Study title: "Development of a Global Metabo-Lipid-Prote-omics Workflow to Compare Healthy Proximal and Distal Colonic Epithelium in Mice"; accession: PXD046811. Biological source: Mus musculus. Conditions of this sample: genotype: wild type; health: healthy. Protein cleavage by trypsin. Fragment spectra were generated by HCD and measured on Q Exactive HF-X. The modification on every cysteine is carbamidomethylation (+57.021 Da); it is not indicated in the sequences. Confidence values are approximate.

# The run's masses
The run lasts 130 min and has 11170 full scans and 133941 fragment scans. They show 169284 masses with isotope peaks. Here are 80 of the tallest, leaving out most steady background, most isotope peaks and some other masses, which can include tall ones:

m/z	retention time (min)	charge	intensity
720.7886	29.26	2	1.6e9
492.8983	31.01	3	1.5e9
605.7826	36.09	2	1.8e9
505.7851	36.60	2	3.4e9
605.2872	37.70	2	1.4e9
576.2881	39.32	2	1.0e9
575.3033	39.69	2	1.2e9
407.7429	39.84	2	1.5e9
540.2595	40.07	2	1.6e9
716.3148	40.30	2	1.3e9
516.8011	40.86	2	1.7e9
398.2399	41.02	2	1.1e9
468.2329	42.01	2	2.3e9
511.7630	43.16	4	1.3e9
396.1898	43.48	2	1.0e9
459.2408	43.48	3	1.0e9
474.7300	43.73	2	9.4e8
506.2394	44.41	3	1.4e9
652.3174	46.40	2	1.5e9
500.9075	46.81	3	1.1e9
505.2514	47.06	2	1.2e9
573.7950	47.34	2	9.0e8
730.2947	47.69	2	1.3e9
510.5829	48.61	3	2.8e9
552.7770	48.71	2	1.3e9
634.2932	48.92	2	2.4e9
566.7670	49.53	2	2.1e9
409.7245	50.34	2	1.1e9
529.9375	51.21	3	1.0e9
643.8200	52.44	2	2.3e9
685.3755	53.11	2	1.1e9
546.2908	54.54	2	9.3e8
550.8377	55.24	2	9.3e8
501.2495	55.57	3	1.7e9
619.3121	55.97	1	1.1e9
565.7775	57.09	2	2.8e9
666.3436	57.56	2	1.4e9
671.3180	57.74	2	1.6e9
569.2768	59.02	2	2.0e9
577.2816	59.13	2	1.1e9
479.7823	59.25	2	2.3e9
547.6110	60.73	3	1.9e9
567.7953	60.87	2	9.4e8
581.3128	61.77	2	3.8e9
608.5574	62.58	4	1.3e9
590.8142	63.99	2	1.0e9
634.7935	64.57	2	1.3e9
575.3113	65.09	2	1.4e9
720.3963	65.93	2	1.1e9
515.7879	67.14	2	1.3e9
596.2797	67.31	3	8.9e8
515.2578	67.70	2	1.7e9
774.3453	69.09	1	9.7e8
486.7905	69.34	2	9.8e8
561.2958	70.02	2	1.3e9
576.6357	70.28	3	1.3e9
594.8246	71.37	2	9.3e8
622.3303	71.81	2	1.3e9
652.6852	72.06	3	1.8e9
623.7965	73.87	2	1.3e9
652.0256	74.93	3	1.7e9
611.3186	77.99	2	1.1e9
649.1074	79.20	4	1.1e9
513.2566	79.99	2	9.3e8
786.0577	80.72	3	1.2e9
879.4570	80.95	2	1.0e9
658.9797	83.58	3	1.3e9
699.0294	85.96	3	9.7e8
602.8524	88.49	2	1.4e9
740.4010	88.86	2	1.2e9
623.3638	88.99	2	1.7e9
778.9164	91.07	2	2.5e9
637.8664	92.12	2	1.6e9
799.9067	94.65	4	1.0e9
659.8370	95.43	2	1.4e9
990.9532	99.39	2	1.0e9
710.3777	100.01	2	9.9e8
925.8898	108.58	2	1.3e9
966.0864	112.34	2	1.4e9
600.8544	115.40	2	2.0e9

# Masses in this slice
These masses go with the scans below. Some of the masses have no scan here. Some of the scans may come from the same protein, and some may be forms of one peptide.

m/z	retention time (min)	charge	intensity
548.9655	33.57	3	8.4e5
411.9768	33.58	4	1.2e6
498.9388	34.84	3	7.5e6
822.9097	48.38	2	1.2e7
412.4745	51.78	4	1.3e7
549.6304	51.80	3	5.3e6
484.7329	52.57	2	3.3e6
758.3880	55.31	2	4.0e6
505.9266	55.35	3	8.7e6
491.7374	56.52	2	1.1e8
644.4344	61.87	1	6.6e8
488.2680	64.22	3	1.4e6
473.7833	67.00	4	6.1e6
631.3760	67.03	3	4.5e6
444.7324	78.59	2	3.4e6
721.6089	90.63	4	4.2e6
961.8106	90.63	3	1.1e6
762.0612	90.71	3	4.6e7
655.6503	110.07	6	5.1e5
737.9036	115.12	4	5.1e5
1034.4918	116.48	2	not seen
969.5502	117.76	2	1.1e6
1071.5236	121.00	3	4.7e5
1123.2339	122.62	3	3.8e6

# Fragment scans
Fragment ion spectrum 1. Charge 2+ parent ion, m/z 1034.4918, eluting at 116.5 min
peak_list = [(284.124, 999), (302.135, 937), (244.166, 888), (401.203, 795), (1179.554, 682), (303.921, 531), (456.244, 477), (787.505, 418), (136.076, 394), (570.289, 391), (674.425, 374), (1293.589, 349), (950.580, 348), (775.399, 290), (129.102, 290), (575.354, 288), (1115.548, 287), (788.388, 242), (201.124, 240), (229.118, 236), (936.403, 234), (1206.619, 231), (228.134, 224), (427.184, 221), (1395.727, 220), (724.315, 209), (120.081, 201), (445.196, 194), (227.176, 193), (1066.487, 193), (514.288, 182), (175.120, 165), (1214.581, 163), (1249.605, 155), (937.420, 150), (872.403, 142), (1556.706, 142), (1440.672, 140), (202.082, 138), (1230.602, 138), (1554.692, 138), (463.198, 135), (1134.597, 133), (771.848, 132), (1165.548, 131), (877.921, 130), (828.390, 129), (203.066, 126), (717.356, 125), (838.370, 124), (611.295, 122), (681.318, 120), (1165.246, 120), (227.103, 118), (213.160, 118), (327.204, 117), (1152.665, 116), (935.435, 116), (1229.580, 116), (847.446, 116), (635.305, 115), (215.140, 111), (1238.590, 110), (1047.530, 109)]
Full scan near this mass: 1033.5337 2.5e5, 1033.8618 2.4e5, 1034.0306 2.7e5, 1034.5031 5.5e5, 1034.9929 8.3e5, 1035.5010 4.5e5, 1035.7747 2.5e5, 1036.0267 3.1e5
Match: DSVVLNFNPFM[Oxidation]AFNPDPK (probable)
From: Carnitine O-palmitoyltransferase 2, mitochondrial (Cpt2, P52825)
Ion assignments: 284.124 = b3-H2O | 302.135 = b3 | 244.166 = y2 | 401.203 = b4 | 1179.554 = y10 | 456.244 = y4 | 570.289 = y5 | 1293.589 = y11 | 775.399 = b7 | 129.102 = y1-H2O | 1115.548 = b10-H2O | 788.388 = y7 | 228.134 = internal-LN | 724.315 = internal-PFM[Oxidation]AFN | 120.081 = imm. F | 514.288 = b5 | 872.403 = b8-NH3 | 1440.672 = y12 | 1554.692 = y13 | 463.198 = internal-PFM[Oxidation]A | 203.066 = b2 | 717.356 = y6 | 611.295 = b6-NH3 | 213.160 = internal-VL | 327.204 = internal-VLN | 935.435 = y8

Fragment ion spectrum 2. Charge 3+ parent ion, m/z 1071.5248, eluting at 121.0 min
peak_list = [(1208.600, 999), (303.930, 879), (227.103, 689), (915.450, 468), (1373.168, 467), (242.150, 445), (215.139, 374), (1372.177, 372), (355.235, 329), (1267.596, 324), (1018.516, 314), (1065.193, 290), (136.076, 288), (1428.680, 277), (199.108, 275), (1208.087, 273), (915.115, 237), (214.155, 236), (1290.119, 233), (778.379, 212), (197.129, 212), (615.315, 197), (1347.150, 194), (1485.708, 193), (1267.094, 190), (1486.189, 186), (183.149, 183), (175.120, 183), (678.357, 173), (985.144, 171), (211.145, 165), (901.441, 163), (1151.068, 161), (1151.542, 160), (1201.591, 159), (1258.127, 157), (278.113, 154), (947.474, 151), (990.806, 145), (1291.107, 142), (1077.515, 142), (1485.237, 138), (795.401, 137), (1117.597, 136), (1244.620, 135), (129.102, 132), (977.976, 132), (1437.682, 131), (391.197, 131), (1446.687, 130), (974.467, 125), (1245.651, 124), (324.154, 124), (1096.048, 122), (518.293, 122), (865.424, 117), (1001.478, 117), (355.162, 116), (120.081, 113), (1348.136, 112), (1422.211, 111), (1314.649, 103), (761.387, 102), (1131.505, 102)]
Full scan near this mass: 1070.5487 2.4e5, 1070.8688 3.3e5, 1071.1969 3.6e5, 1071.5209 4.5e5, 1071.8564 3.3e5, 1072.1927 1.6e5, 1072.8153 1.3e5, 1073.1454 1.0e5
Match: ELPEPLMTFSLYEEWTQVASVQDQDKK with an M+1 precursor (probable)
From: Rho GTPase-activating protein 17 (Arhgap17, Q3UIA2)
Ion assignments: 215.139 = a2 | 1372.177 = y23++ | 1267.596 = y21++ M+1 | 1018.516 = y9 | 1065.193 = prec-H2O+++ | 136.076 = imm. Y | 615.315 = y5-H2O | 1267.094 = y21++ | 1151.068 = y19++ | 1201.591 = y20++ | 1258.127 = y21-H2O++ | 947.474 = y8 | 1077.515 = y18++ | 1485.237 = y25++ | 1117.597 = y10 | 129.102 = y1-H2O | 1245.651 = y11 | 518.293 = y4 | 1001.478 = y9-NH3 | 120.081 = imm. F | 1314.649 = y22-H2O++ | 761.387 = y6

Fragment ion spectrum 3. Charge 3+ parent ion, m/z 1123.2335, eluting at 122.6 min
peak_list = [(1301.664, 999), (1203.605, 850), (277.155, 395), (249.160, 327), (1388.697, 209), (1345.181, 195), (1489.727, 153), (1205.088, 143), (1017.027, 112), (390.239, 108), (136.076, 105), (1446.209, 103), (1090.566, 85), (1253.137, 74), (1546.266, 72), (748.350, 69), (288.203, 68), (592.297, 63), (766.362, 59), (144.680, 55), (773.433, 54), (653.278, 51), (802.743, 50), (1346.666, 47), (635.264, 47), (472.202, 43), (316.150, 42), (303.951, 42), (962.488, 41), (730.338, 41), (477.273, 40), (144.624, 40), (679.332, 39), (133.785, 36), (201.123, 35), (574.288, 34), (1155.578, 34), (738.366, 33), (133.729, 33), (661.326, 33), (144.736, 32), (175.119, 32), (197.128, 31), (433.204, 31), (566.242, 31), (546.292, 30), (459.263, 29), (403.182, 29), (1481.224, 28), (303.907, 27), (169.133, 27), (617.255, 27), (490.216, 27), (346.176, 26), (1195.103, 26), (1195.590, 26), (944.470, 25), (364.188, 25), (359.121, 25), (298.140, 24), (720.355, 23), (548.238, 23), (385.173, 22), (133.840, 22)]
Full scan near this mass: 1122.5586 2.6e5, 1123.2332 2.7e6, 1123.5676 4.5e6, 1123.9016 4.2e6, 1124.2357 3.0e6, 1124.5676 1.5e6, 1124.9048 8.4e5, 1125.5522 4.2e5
Match: YILSDSSPVPEFPLAYLTSENRDVWAELR (secure)
From: Carnitine O-palmitoyltransferase 2, mitochondrial (Cpt2, P52825)
Ion assignments: 1301.664 = y22++ | 1203.605 = y20++ | 277.155 = b2 | 249.160 = a2 | 1388.697 = y24++ | 1345.181 = y23++ | 1489.727 = y26++ | 1017.027 = y17++ | 390.239 = b3 | 136.076 = imm. Y | 1446.209 = y25++ | 1090.566 = y18++ | 1253.137 = y21++ | 1546.266 = y27++ | 748.350 = b7-H2O | 288.203 = y2 | 592.297 = b5 | 766.362 = b7 | 773.433 = y6 | 316.150 = internal-LSD | 962.488 = b9 | 477.273 = b4 | 679.332 = b6 | 201.123 = internal-LS | 574.288 = b5-H2O | 738.366 = y12++ | 661.326 = b6-H2O | 175.119 = y1 | 197.128 = internal-PV | 459.263 = b4-H2O | 403.182 = internal-LSDS | 1481.224 = y26-NH3++ | 169.133 = internal-PV-CO | 1195.103 = y20-NH3++ | 944.470 = b9-H2O | 298.140 = internal-LSD-H2O

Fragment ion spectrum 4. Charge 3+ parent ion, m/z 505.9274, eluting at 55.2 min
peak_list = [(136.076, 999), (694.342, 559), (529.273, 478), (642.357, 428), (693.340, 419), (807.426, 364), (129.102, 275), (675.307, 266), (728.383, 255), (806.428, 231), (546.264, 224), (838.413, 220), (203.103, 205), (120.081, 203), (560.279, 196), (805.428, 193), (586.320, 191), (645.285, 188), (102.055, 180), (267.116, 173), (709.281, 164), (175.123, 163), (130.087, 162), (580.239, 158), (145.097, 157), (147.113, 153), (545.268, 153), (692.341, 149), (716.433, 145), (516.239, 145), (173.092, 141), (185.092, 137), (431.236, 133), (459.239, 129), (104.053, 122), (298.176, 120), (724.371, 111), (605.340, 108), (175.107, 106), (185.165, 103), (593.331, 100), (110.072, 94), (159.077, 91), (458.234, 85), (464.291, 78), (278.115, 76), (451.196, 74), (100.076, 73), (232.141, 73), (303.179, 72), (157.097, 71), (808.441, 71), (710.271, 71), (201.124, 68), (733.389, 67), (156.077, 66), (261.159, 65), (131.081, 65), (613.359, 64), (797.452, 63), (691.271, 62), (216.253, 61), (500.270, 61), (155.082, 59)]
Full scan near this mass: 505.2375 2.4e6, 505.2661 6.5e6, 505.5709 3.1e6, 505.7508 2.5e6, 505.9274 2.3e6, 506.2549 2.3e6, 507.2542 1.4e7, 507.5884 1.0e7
Match: KLEELDLDEQQR (secure)
From: Dual specificity mitogen-activated protein kinase kinase 2 (Map2k2, Q63932)
Ion assignments: 694.342 = y11++ | 675.307 = y5 | 728.383 = b6 | 560.279 = y4 | 102.055 = imm. E | 431.236 = y3 | 298.176 = b5-H2O++ | 303.179 = y2 | 613.359 = b5 | 500.270 = b4

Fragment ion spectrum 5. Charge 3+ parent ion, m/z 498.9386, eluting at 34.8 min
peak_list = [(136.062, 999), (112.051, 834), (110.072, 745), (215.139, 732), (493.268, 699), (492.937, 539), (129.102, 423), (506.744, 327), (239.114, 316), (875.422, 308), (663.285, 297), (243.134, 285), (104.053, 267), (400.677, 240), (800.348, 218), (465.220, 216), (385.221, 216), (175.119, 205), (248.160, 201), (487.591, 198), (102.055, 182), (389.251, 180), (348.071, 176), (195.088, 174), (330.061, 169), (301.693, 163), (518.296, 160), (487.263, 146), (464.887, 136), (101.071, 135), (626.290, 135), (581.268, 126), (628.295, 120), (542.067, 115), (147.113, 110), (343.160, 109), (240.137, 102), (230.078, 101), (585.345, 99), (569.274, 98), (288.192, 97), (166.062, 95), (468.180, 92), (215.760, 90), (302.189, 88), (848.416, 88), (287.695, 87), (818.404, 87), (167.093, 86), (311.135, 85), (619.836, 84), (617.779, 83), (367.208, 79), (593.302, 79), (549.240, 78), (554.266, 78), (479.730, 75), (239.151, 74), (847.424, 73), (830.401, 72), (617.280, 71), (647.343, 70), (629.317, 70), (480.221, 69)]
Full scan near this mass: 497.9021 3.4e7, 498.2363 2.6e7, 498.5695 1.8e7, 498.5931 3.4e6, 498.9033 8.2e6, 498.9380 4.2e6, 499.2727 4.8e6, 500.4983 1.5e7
Match: QKLIHGGNEETLR (secure)
From: Carnitine O-palmitoyltransferase 2, mitochondrial (Cpt2, P52825)
Ion assignments: 110.072 = imm. H | 493.268 = prec-NH3+++ | 492.937 = prec-H2O+++ | 506.744 = y9++ | 875.422 = y8 | 175.119 = y1 | 102.055 = imm. E | 389.251 = y3 | 301.693 = b5-H2O++ | 518.296 = y4 | 101.071 = a1 | 240.137 = b2-NH3 | 302.189 = b5-NH3++ | 818.404 = y7 | 619.836 = y11++ | 239.151 = b2-H2O | 647.343 = y5 | 629.317 = y5-H2O

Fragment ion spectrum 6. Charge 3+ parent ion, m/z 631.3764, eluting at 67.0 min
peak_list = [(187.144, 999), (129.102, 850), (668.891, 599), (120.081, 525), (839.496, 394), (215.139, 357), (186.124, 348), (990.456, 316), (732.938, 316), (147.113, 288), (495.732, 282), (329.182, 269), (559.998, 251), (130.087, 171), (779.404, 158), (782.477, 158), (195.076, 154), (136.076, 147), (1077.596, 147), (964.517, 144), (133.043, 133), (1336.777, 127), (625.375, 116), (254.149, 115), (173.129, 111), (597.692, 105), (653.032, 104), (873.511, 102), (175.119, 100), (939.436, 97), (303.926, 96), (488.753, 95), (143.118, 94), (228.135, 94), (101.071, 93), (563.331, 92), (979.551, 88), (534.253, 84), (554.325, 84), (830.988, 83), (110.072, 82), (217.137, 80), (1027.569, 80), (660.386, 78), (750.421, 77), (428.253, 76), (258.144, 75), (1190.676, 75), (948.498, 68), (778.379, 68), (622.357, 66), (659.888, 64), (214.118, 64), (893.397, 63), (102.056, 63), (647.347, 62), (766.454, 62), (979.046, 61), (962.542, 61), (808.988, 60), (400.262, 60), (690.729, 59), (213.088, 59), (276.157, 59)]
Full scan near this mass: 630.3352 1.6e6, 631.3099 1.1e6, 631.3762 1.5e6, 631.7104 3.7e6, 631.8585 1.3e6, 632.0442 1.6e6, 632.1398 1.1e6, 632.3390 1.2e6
Match: TLNVKPLVTHRFPLEK (probable)
From: Sorbitol dehydrogenase (Sord, Q64442)
Ion assignments: 187.144 = a2 | 129.102 = y1-H2O | 668.891 = y11++ | 120.081 = imm. F | 839.496 = y14++ | 215.139 = b2 | 732.938 = y12++ | 147.113 = y1 | 329.182 = b3 | 559.998 = y14+++ | 130.087 = y1-NH3 | 782.477 = y13++ | 1336.777 = y11 | 625.375 = prec-H2O+++ | 597.692 = y15+++ | 873.511 = b15++ | 228.135 = internal-LN | 830.988 = y14-NH3++ | 110.072 = imm. H | 1027.569 = y8 | 660.386 = y11-NH3++ | 428.253 = b4 | 258.144 = y2-H2O | 659.888 = y11-H2O++ | 214.118 = internal-NV | 102.056 = imm. E | 808.988 = b14++ | 276.157 = y2
Further peaks fit a co-eluting peptide: GKLDVQFSGLAK (2+), giving 186.124 = b2 | 622.357 = y6 | 750.421 = y7 | 964.517 = y9 | 1077.596 = y10

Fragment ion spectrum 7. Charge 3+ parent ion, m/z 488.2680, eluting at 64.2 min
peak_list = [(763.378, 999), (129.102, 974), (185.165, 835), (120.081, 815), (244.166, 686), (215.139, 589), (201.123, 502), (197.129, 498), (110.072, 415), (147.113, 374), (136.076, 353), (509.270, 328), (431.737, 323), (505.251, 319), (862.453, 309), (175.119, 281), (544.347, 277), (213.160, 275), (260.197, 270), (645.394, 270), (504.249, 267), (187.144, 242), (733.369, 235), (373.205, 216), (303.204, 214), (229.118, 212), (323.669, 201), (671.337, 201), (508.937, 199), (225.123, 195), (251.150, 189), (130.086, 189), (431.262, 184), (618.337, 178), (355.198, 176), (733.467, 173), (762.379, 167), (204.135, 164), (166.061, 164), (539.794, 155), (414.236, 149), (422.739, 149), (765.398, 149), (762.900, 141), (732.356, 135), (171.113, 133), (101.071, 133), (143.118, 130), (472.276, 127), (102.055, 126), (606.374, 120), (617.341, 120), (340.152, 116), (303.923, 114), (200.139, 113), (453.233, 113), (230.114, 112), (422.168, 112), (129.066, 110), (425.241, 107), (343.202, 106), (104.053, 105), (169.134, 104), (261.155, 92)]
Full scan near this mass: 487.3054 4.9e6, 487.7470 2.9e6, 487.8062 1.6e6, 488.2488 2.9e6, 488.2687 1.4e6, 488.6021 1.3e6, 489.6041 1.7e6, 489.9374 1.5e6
Match: AKEVGADFTIQVGK (secure)
From: Sorbitol dehydrogenase (Sord, Q64442)
Ion assignments: 129.102 = y1-H2O | 120.081 = imm. F | 147.113 = y1 | 509.270 = y10-H2O++ | 544.347 = y5 | 645.394 = y6 | 303.204 = y3 | 671.337 = b7 | 130.086 = y1-NH3 | 431.262 = y4 | 204.135 = y2 | 414.236 = y4-NH3 | 101.071 = imm. Q | 102.055 = imm. E | 200.139 = b2

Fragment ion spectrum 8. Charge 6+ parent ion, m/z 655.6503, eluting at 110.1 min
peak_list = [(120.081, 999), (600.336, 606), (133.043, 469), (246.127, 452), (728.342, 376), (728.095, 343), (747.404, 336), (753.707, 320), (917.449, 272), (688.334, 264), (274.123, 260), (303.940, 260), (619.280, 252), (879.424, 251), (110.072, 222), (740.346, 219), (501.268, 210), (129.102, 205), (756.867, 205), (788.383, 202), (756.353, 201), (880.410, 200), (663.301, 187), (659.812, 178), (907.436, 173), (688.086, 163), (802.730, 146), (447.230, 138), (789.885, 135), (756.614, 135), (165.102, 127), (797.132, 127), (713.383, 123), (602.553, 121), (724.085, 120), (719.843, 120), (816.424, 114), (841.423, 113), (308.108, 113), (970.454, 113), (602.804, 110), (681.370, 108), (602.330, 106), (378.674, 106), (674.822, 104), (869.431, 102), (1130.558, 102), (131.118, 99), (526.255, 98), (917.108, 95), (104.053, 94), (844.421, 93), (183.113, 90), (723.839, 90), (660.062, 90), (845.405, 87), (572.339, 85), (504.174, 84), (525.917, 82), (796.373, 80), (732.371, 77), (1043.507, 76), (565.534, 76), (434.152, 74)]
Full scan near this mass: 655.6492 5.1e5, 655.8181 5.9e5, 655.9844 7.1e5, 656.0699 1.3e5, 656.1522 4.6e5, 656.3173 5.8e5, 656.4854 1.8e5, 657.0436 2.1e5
Match: KVDSAVFCLCLDDFPMKDLVHLSHTMLHGDGTNR (probable)
From: Carnitine O-palmitoyltransferase 2, mitochondrial (Cpt2, P52825)
Ion assignments: 120.081 = imm. F | 600.336 = b6 | 133.043 = imm. C(cam) | 246.127 = internal-CL-CO | 747.404 = b7 | 753.707 = y20+++ | 917.449 = y24+++ M+1 | 274.123 = internal-CL | 619.280 = y6 | 879.424 = y23+++ | 110.072 = imm. H | 501.268 = b5 | 788.383 = y14++ | 756.353 = y7 | 663.301 = y12++ | 907.436 = b8 | 802.730 = y21+++ | 447.230 = y4 | 719.843 = y13++ | 308.108 = internal-FC | 970.454 = y25+++ | 378.674 = y7++ | 869.431 = y8 | 526.255 = y14+++ M+1 | 917.108 = y24+++ | 104.053 = imm. M | 572.339 = a6 | 504.174 = internal-CLDD | 525.917 = y14+++ | 434.152 = internal-CLC

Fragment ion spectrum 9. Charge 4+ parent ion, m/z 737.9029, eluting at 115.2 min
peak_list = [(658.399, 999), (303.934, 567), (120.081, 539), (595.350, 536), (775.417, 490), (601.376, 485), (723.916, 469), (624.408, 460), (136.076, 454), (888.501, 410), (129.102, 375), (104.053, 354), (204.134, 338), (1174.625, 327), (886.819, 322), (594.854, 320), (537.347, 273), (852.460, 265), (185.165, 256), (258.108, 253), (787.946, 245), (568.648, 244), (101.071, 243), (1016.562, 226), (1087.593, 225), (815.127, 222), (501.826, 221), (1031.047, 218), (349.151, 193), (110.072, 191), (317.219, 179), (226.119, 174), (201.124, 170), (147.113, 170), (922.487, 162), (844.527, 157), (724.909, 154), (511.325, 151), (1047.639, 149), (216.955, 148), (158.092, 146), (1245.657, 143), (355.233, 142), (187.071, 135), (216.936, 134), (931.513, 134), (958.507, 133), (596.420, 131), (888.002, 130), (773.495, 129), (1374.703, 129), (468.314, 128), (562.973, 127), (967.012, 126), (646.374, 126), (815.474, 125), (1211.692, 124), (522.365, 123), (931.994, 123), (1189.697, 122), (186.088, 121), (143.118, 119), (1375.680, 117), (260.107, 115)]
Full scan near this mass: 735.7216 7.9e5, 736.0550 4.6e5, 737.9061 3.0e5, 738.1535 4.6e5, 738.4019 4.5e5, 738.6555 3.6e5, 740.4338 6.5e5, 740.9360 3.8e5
Match: HKKLPLTALAQNMQEASAQLEESLLGK (secure)
From: Rho GTPase-activating protein 17 (Arhgap17, Q3UIA2)
Ion assignments: 658.399 = b12++ | 775.417 = y7 | 601.376 = b11++ | 723.916 = b13++ | 888.501 = y8 | 129.102 = y1-H2O | 104.053 = imm. M | 204.134 = y2 | 1174.625 = y11 | 537.347 = b10++ | 852.460 = b15++ | 258.108 = internal-QE | 787.946 = b14++ | 568.648 = b15+++ | 101.071 = imm. Q | 1016.562 = y9 | 1087.593 = y10 | 501.826 = b9++ | 1031.047 = b19++ | 110.072 = imm. H | 317.219 = y3 | 201.124 = internal-SL | 147.113 = y1 | 922.487 = b17-H2O++ | 1245.657 = y12 | 931.513 = b17++ | 958.507 = b18-NH3++ | 888.002 = b16++ | 1374.703 = y13 | 967.012 = b18++ | 646.374 = y6 | 260.107 = internal-MQ

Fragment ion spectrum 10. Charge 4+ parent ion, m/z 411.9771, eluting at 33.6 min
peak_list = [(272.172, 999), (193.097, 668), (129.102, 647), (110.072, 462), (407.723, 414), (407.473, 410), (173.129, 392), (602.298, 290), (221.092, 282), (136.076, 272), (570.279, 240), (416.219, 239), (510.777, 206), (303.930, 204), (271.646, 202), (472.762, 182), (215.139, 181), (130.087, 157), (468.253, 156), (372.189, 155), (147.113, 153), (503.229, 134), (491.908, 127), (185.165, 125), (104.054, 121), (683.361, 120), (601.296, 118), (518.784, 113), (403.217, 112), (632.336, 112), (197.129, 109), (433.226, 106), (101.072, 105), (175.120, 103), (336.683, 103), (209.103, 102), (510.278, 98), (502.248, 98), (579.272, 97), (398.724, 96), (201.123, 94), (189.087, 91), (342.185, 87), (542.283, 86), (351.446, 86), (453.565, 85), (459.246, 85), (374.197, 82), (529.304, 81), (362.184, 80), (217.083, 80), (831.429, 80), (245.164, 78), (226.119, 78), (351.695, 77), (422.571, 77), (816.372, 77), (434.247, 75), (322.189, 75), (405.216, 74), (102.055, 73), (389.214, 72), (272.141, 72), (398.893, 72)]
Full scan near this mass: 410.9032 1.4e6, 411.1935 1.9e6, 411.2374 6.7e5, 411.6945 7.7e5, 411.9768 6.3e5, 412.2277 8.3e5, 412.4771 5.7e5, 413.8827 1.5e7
Match: ELHAHLLAQDKQNK (secure)
From: Carnitine O-palmitoyltransferase 2, mitochondrial (Cpt2, P52825)
Ion assignments: 129.102 = y1-H2O | 110.072 = imm. H | 407.723 = prec-NH3++++ | 407.473 = prec-H2O++++ | 570.279 = b5-H2O | 416.219 = y7++ | 472.762 = y8++ | 215.139 = a2 | 130.087 = y1-NH3 | 468.253 = y12+++ | 372.189 = y3-NH3 | 147.113 = y1 | 683.361 = b6-H2O | 632.336 = y5 | 101.072 = imm. Q | 398.724 = b7-H2O++ | 342.185 = b6-H2O++ | 351.446 = y12++++ | 459.246 = internal-LHAH | 529.304 = y9++ | 362.184 = b3-H2O | 831.429 = y7 | 226.119 = b4++ | 351.695 = y12++++ M+1 | 422.571 = y11+++ | 434.247 = b8-H2O++ | 322.189 = internal-LHA | 102.055 = a1 | 389.214 = y3 | 398.893 = y10+++

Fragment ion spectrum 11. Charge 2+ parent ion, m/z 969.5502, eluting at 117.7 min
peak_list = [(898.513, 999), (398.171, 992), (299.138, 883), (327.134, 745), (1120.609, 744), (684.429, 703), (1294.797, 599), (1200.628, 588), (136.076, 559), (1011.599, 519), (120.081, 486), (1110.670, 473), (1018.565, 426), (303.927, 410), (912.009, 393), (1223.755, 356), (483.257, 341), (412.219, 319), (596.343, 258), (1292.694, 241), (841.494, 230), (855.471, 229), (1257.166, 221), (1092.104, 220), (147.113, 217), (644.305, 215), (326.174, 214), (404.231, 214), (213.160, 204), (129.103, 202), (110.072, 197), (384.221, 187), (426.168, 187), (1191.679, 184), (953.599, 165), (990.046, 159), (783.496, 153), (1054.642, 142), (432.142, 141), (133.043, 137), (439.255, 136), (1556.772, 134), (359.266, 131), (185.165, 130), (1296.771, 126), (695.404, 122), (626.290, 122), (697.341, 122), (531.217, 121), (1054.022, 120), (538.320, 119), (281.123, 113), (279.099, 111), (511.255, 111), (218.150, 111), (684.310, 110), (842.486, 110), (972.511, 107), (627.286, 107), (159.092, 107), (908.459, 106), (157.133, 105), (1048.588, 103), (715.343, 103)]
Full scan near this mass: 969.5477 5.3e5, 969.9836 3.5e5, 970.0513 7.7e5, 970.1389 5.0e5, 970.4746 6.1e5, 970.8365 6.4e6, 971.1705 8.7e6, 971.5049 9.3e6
Match: MTPSNIAIVLGPNLLWAK (secure)
From: Rho GTPase-activating protein 17 (Arhgap17, Q3UIA2)
Ion assignments: 898.513 = y8 | 1294.797 = y12 | 1011.599 = y9 | 1110.670 = y10 | 1223.755 = y11 | 483.257 = internal-PSNIA | 412.219 = internal-PSNI | 596.343 = internal-PSNIAI | 841.494 = y7 | 147.113 = y1 | 644.305 = b6 | 404.231 = y3 | 129.103 = y1-H2O | 626.290 = b6-H2O | 697.341 = b7-H2O | 531.217 = b5 | 218.150 = y2 | 627.286 = b6-NH3 | 159.092 = imm. W | 715.343 = b7

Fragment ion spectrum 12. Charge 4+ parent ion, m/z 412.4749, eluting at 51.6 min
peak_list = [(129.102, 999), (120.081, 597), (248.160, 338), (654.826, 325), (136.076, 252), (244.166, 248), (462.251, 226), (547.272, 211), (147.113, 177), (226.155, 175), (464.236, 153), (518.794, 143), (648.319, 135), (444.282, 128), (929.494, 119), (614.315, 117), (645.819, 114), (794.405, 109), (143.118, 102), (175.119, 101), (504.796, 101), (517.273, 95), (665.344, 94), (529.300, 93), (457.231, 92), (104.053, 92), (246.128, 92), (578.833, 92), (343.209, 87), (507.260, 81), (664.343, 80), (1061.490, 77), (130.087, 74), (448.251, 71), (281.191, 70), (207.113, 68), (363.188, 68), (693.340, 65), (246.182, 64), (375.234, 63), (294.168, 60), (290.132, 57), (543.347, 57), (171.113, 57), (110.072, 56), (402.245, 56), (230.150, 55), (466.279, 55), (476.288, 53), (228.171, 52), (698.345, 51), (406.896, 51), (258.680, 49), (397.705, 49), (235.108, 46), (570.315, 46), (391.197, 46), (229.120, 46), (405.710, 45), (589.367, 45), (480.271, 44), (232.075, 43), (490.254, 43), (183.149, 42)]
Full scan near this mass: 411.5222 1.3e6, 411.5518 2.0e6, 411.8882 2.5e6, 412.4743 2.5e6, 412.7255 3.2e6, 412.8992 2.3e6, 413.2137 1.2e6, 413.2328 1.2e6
Match: IPKPSRDELFTDTK (secure)
From: Carnitine O-palmitoyltransferase 2, mitochondrial (Cpt2, P52825)
Ion assignments: 129.102 = y1-H2O | 120.081 = imm. F | 248.160 = y2 | 654.826 = y11++ | 462.251 = b8++ | 147.113 = y1 | 464.236 = y4 | 518.794 = b9++ | 645.819 = y11-H2O++ | 130.087 = y1-NH3 | 363.188 = y3 | 230.150 = y2-H2O | 698.345 = internal-PSRDEL | 183.149 = a2
Further peaks fit a co-eluting peptide: LKYALTGDEVK (3+), giving 246.182 = y2 | 476.288 = b4 | 490.254 = y4 | 547.272 = y5 | 589.367 = b5 | 648.319 = y6

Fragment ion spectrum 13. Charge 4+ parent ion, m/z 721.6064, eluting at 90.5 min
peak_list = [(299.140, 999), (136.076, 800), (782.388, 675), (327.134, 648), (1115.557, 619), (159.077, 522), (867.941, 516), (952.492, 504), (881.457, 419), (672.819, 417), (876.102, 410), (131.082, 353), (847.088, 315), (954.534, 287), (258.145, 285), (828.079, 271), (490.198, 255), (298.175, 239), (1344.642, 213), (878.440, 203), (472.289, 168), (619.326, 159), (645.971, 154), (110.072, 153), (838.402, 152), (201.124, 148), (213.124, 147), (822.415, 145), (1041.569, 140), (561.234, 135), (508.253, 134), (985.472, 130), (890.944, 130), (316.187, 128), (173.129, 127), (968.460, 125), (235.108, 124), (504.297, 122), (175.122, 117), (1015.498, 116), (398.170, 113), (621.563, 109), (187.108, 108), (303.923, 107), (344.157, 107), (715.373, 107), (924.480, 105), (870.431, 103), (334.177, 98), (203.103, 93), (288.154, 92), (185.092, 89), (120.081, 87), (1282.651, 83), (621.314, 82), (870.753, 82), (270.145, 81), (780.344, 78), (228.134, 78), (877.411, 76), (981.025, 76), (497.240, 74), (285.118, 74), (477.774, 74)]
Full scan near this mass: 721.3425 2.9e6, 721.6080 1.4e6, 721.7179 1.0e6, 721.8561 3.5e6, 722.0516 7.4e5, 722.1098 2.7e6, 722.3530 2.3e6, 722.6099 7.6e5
Match: SAVSGPAEYLQHSIVPTMHYQDSLPR (probable)
From: Carnitine O-palmitoyltransferase 2, mitochondrial (Cpt2, P52825)
Ion assignments: 136.076 = imm. Y | 159.077 = b2 | 672.819 = y11++ | 876.102 = y23+++ | 131.082 = a2 | 847.088 = y22+++ | 258.145 = b3 | 828.079 = y21+++ | 298.175 = internal-VPT | 1344.642 = y11 | 878.440 = y7 | 472.289 = y4 | 110.072 = imm. H | 822.415 = y14++ | 508.253 = y8++ | 890.944 = y15++ | 175.122 = y1 | 1015.498 = y8 | 715.373 = y6 | 228.134 = y4-NH3++

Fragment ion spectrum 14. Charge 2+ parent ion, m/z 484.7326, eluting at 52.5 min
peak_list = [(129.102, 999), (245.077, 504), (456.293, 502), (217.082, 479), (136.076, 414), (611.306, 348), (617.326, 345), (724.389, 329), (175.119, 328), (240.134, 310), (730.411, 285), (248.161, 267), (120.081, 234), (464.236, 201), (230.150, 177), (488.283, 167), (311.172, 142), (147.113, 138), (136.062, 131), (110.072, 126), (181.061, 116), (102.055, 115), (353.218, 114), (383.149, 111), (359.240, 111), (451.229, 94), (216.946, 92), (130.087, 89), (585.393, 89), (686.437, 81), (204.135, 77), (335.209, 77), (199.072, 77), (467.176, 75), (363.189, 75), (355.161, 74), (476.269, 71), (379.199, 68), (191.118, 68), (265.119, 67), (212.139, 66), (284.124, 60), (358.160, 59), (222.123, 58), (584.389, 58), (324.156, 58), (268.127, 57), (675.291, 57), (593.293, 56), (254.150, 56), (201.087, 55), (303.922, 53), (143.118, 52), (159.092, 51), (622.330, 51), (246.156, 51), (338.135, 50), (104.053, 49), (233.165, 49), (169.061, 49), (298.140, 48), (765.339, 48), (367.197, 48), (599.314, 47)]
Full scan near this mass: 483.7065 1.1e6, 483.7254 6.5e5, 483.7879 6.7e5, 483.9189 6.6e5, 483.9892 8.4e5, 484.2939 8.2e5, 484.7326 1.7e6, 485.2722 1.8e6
Relative to scan 12, this peptide measures about 678.42 Da lighter. The peaks in common include scan 12's y1, y2, y3 and y4.
Match: DELFTDTK (secure)
From: Carnitine O-palmitoyltransferase 2, mitochondrial (Cpt2, P52825)
Ion assignments: 129.102 = y1-H2O | 245.077 = b2 | 217.082 = a2 | 611.306 = y5 | 724.389 = y6 | 248.161 = y2 | 120.081 = imm. F | 464.236 = y4 | 230.150 = y2-H2O | 147.113 = y1 | 102.055 = imm. E | 130.087 = y1-NH3 | 363.189 = y3 | 358.160 = b3 | 593.293 = y5-H2O

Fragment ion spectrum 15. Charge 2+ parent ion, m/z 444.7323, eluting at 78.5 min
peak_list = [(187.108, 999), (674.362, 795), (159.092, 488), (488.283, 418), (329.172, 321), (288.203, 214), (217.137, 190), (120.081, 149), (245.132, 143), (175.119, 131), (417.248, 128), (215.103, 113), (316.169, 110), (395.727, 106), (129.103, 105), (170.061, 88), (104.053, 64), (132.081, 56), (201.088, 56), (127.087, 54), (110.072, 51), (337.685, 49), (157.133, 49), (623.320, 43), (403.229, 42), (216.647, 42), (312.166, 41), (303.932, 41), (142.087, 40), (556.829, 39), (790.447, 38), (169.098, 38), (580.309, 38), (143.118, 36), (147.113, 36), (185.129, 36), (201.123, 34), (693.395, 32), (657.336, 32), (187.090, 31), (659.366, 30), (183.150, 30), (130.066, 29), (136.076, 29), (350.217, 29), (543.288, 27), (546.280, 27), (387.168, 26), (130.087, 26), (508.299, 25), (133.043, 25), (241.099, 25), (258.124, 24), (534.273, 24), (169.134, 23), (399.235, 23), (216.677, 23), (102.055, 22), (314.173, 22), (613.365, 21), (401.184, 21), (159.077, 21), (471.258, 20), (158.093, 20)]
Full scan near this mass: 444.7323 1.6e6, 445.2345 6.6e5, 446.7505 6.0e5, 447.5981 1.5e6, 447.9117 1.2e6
Match: DVWAELR (secure)
From: Carnitine O-palmitoyltransferase 2, mitochondrial (Cpt2, P52825)
Ion assignments: 187.108 = a2 | 674.362 = y5 | 159.092 = imm. W | 488.283 = y4 | 329.172 = y5-NH3++ | 288.203 = y2 | 175.119 = y1 | 417.248 = y3 | 215.103 = b2 | 201.088 = internal-AE | 337.685 = y5++ | 657.336 = y5-NH3 | 387.168 = internal-WAE | 258.124 = internal-WA | 399.235 = y3-H2O | 102.055 = imm. E | 314.173 = internal-AEL | 401.184 = b3 | 471.258 = y4-NH3 | 158.093 = y1-NH3

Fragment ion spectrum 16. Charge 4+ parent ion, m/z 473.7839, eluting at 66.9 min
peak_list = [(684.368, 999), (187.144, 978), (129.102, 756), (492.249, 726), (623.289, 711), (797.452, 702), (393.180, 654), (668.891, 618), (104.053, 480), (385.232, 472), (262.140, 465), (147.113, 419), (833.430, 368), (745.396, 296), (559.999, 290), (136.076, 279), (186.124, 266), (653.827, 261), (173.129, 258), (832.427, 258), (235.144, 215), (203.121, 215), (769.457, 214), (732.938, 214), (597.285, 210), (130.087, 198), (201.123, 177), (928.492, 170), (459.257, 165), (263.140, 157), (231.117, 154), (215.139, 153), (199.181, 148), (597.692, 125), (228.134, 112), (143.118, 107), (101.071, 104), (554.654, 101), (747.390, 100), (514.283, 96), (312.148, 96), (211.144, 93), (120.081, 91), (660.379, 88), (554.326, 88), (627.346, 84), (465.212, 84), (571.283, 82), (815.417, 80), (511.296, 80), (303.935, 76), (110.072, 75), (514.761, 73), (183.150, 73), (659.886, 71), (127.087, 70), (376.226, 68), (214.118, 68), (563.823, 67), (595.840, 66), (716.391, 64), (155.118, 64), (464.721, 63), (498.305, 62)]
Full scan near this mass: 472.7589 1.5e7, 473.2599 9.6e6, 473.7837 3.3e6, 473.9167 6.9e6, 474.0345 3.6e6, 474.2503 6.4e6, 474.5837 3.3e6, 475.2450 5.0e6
Same neutral mass as scan 6, at another charge and at about the same time. Recurring here: scan 6's b2, y1, y11++, y12++, y14+++ and y15+++.
Match: TLNVKPLVTHRFPLEK (probable)
From: Sorbitol dehydrogenase (Sord, Q64442)
Ion assignments: 187.144 = a2 | 129.102 = y1-H2O | 668.891 = y11++ | 147.113 = y1 | 559.999 = y14+++ | 732.938 = y12++ | 130.087 = y1-NH3 | 215.139 = b2 | 597.692 = y15+++ | 514.283 = y8++ | 120.081 = imm. F | 660.379 = y11-NH3++ | 110.072 = imm. H | 659.886 = y11-H2O++ | 563.823 = y9++
Further peaks fit a co-eluting peptide: LIRDEGLMVMDK (3+), giving 262.140 = y2 | 393.180 = y3 | 492.249 = y4 | 498.305 = b4 | 623.289 = y5 | 627.346 = b5 | 684.368 = b6 | 797.452 = b7 | 928.492 = b8

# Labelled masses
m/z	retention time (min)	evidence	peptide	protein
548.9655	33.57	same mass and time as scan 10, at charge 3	ELHAHLLAQDKQNK	Cpt2
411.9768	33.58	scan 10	ELHAHLLAQDKQNK	Cpt2
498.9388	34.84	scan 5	QKLIHGGNEETLR	Cpt2
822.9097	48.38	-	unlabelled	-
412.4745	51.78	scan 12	IPKPSRDELFTDTK	Cpt2
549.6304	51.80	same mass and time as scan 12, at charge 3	IPKPSRDELFTDTK	Cpt2
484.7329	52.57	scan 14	DELFTDTK	Cpt2
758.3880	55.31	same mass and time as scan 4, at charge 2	KLEELDLDEQQR	Map2k2
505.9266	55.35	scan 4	KLEELDLDEQQR	Map2k2
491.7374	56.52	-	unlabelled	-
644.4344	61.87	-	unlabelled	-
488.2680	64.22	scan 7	AKEVGADFTIQVGK	Sord
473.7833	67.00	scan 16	TLNVKPLVTHRFPLEK	Sord
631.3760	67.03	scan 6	TLNVKPLVTHRFPLEK	Sord
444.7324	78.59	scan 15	DVWAELR	Cpt2
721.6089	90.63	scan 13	SAVSGPAEYLQHSIVPTMHYQDSLPR	Cpt2
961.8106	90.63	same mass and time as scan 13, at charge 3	SAVSGPAEYLQHSIVPTMHYQDSLPR	Cpt2
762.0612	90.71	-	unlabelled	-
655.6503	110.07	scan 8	KVDSAVFCLCLDDFPMKDLVHLSHTMLHGDGTNR	Cpt2
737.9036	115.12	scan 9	HKKLPLTALAQNMQEASAQLEESLLGK	Arhgap17
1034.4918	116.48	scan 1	DSVVLNFNPFM[Oxidation]AFNPDPK	Cpt2
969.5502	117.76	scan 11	MTPSNIAIVLGPNLLWAK	Arhgap17
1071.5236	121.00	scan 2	ELPEPLMTFSLYEEWTQVASVQDQDKK with an M+1 precursor	Arhgap17
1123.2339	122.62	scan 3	YILSDSSPVPEFPLAYLTSENRDVWAELR	Cpt2

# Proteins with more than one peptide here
- Scans 1, 3, 5, 8, 10, 12, 13, 14 and 15: 9 peptides of Carnitine O-palmitoyltransferase 2, mitochondrial (Cpt2, P52825). These scans cover residues 26-51, 94-107, 125-142, 226-239 and 275-350 of its 658 residues.
- Scans 2, 9 and 11: 3 peptides of Rho GTPase-activating protein 17 (Arhgap17, Q3UIA2). These scans cover residues 66-92, 330-356 and 394-411 of its 846 residues.
- Scans 6, 7 and 16: 2 peptides of Sorbitol dehydrogenase (Sord, Q64442). These scans cover residues 213-226 and 315-330 of its 357 residues.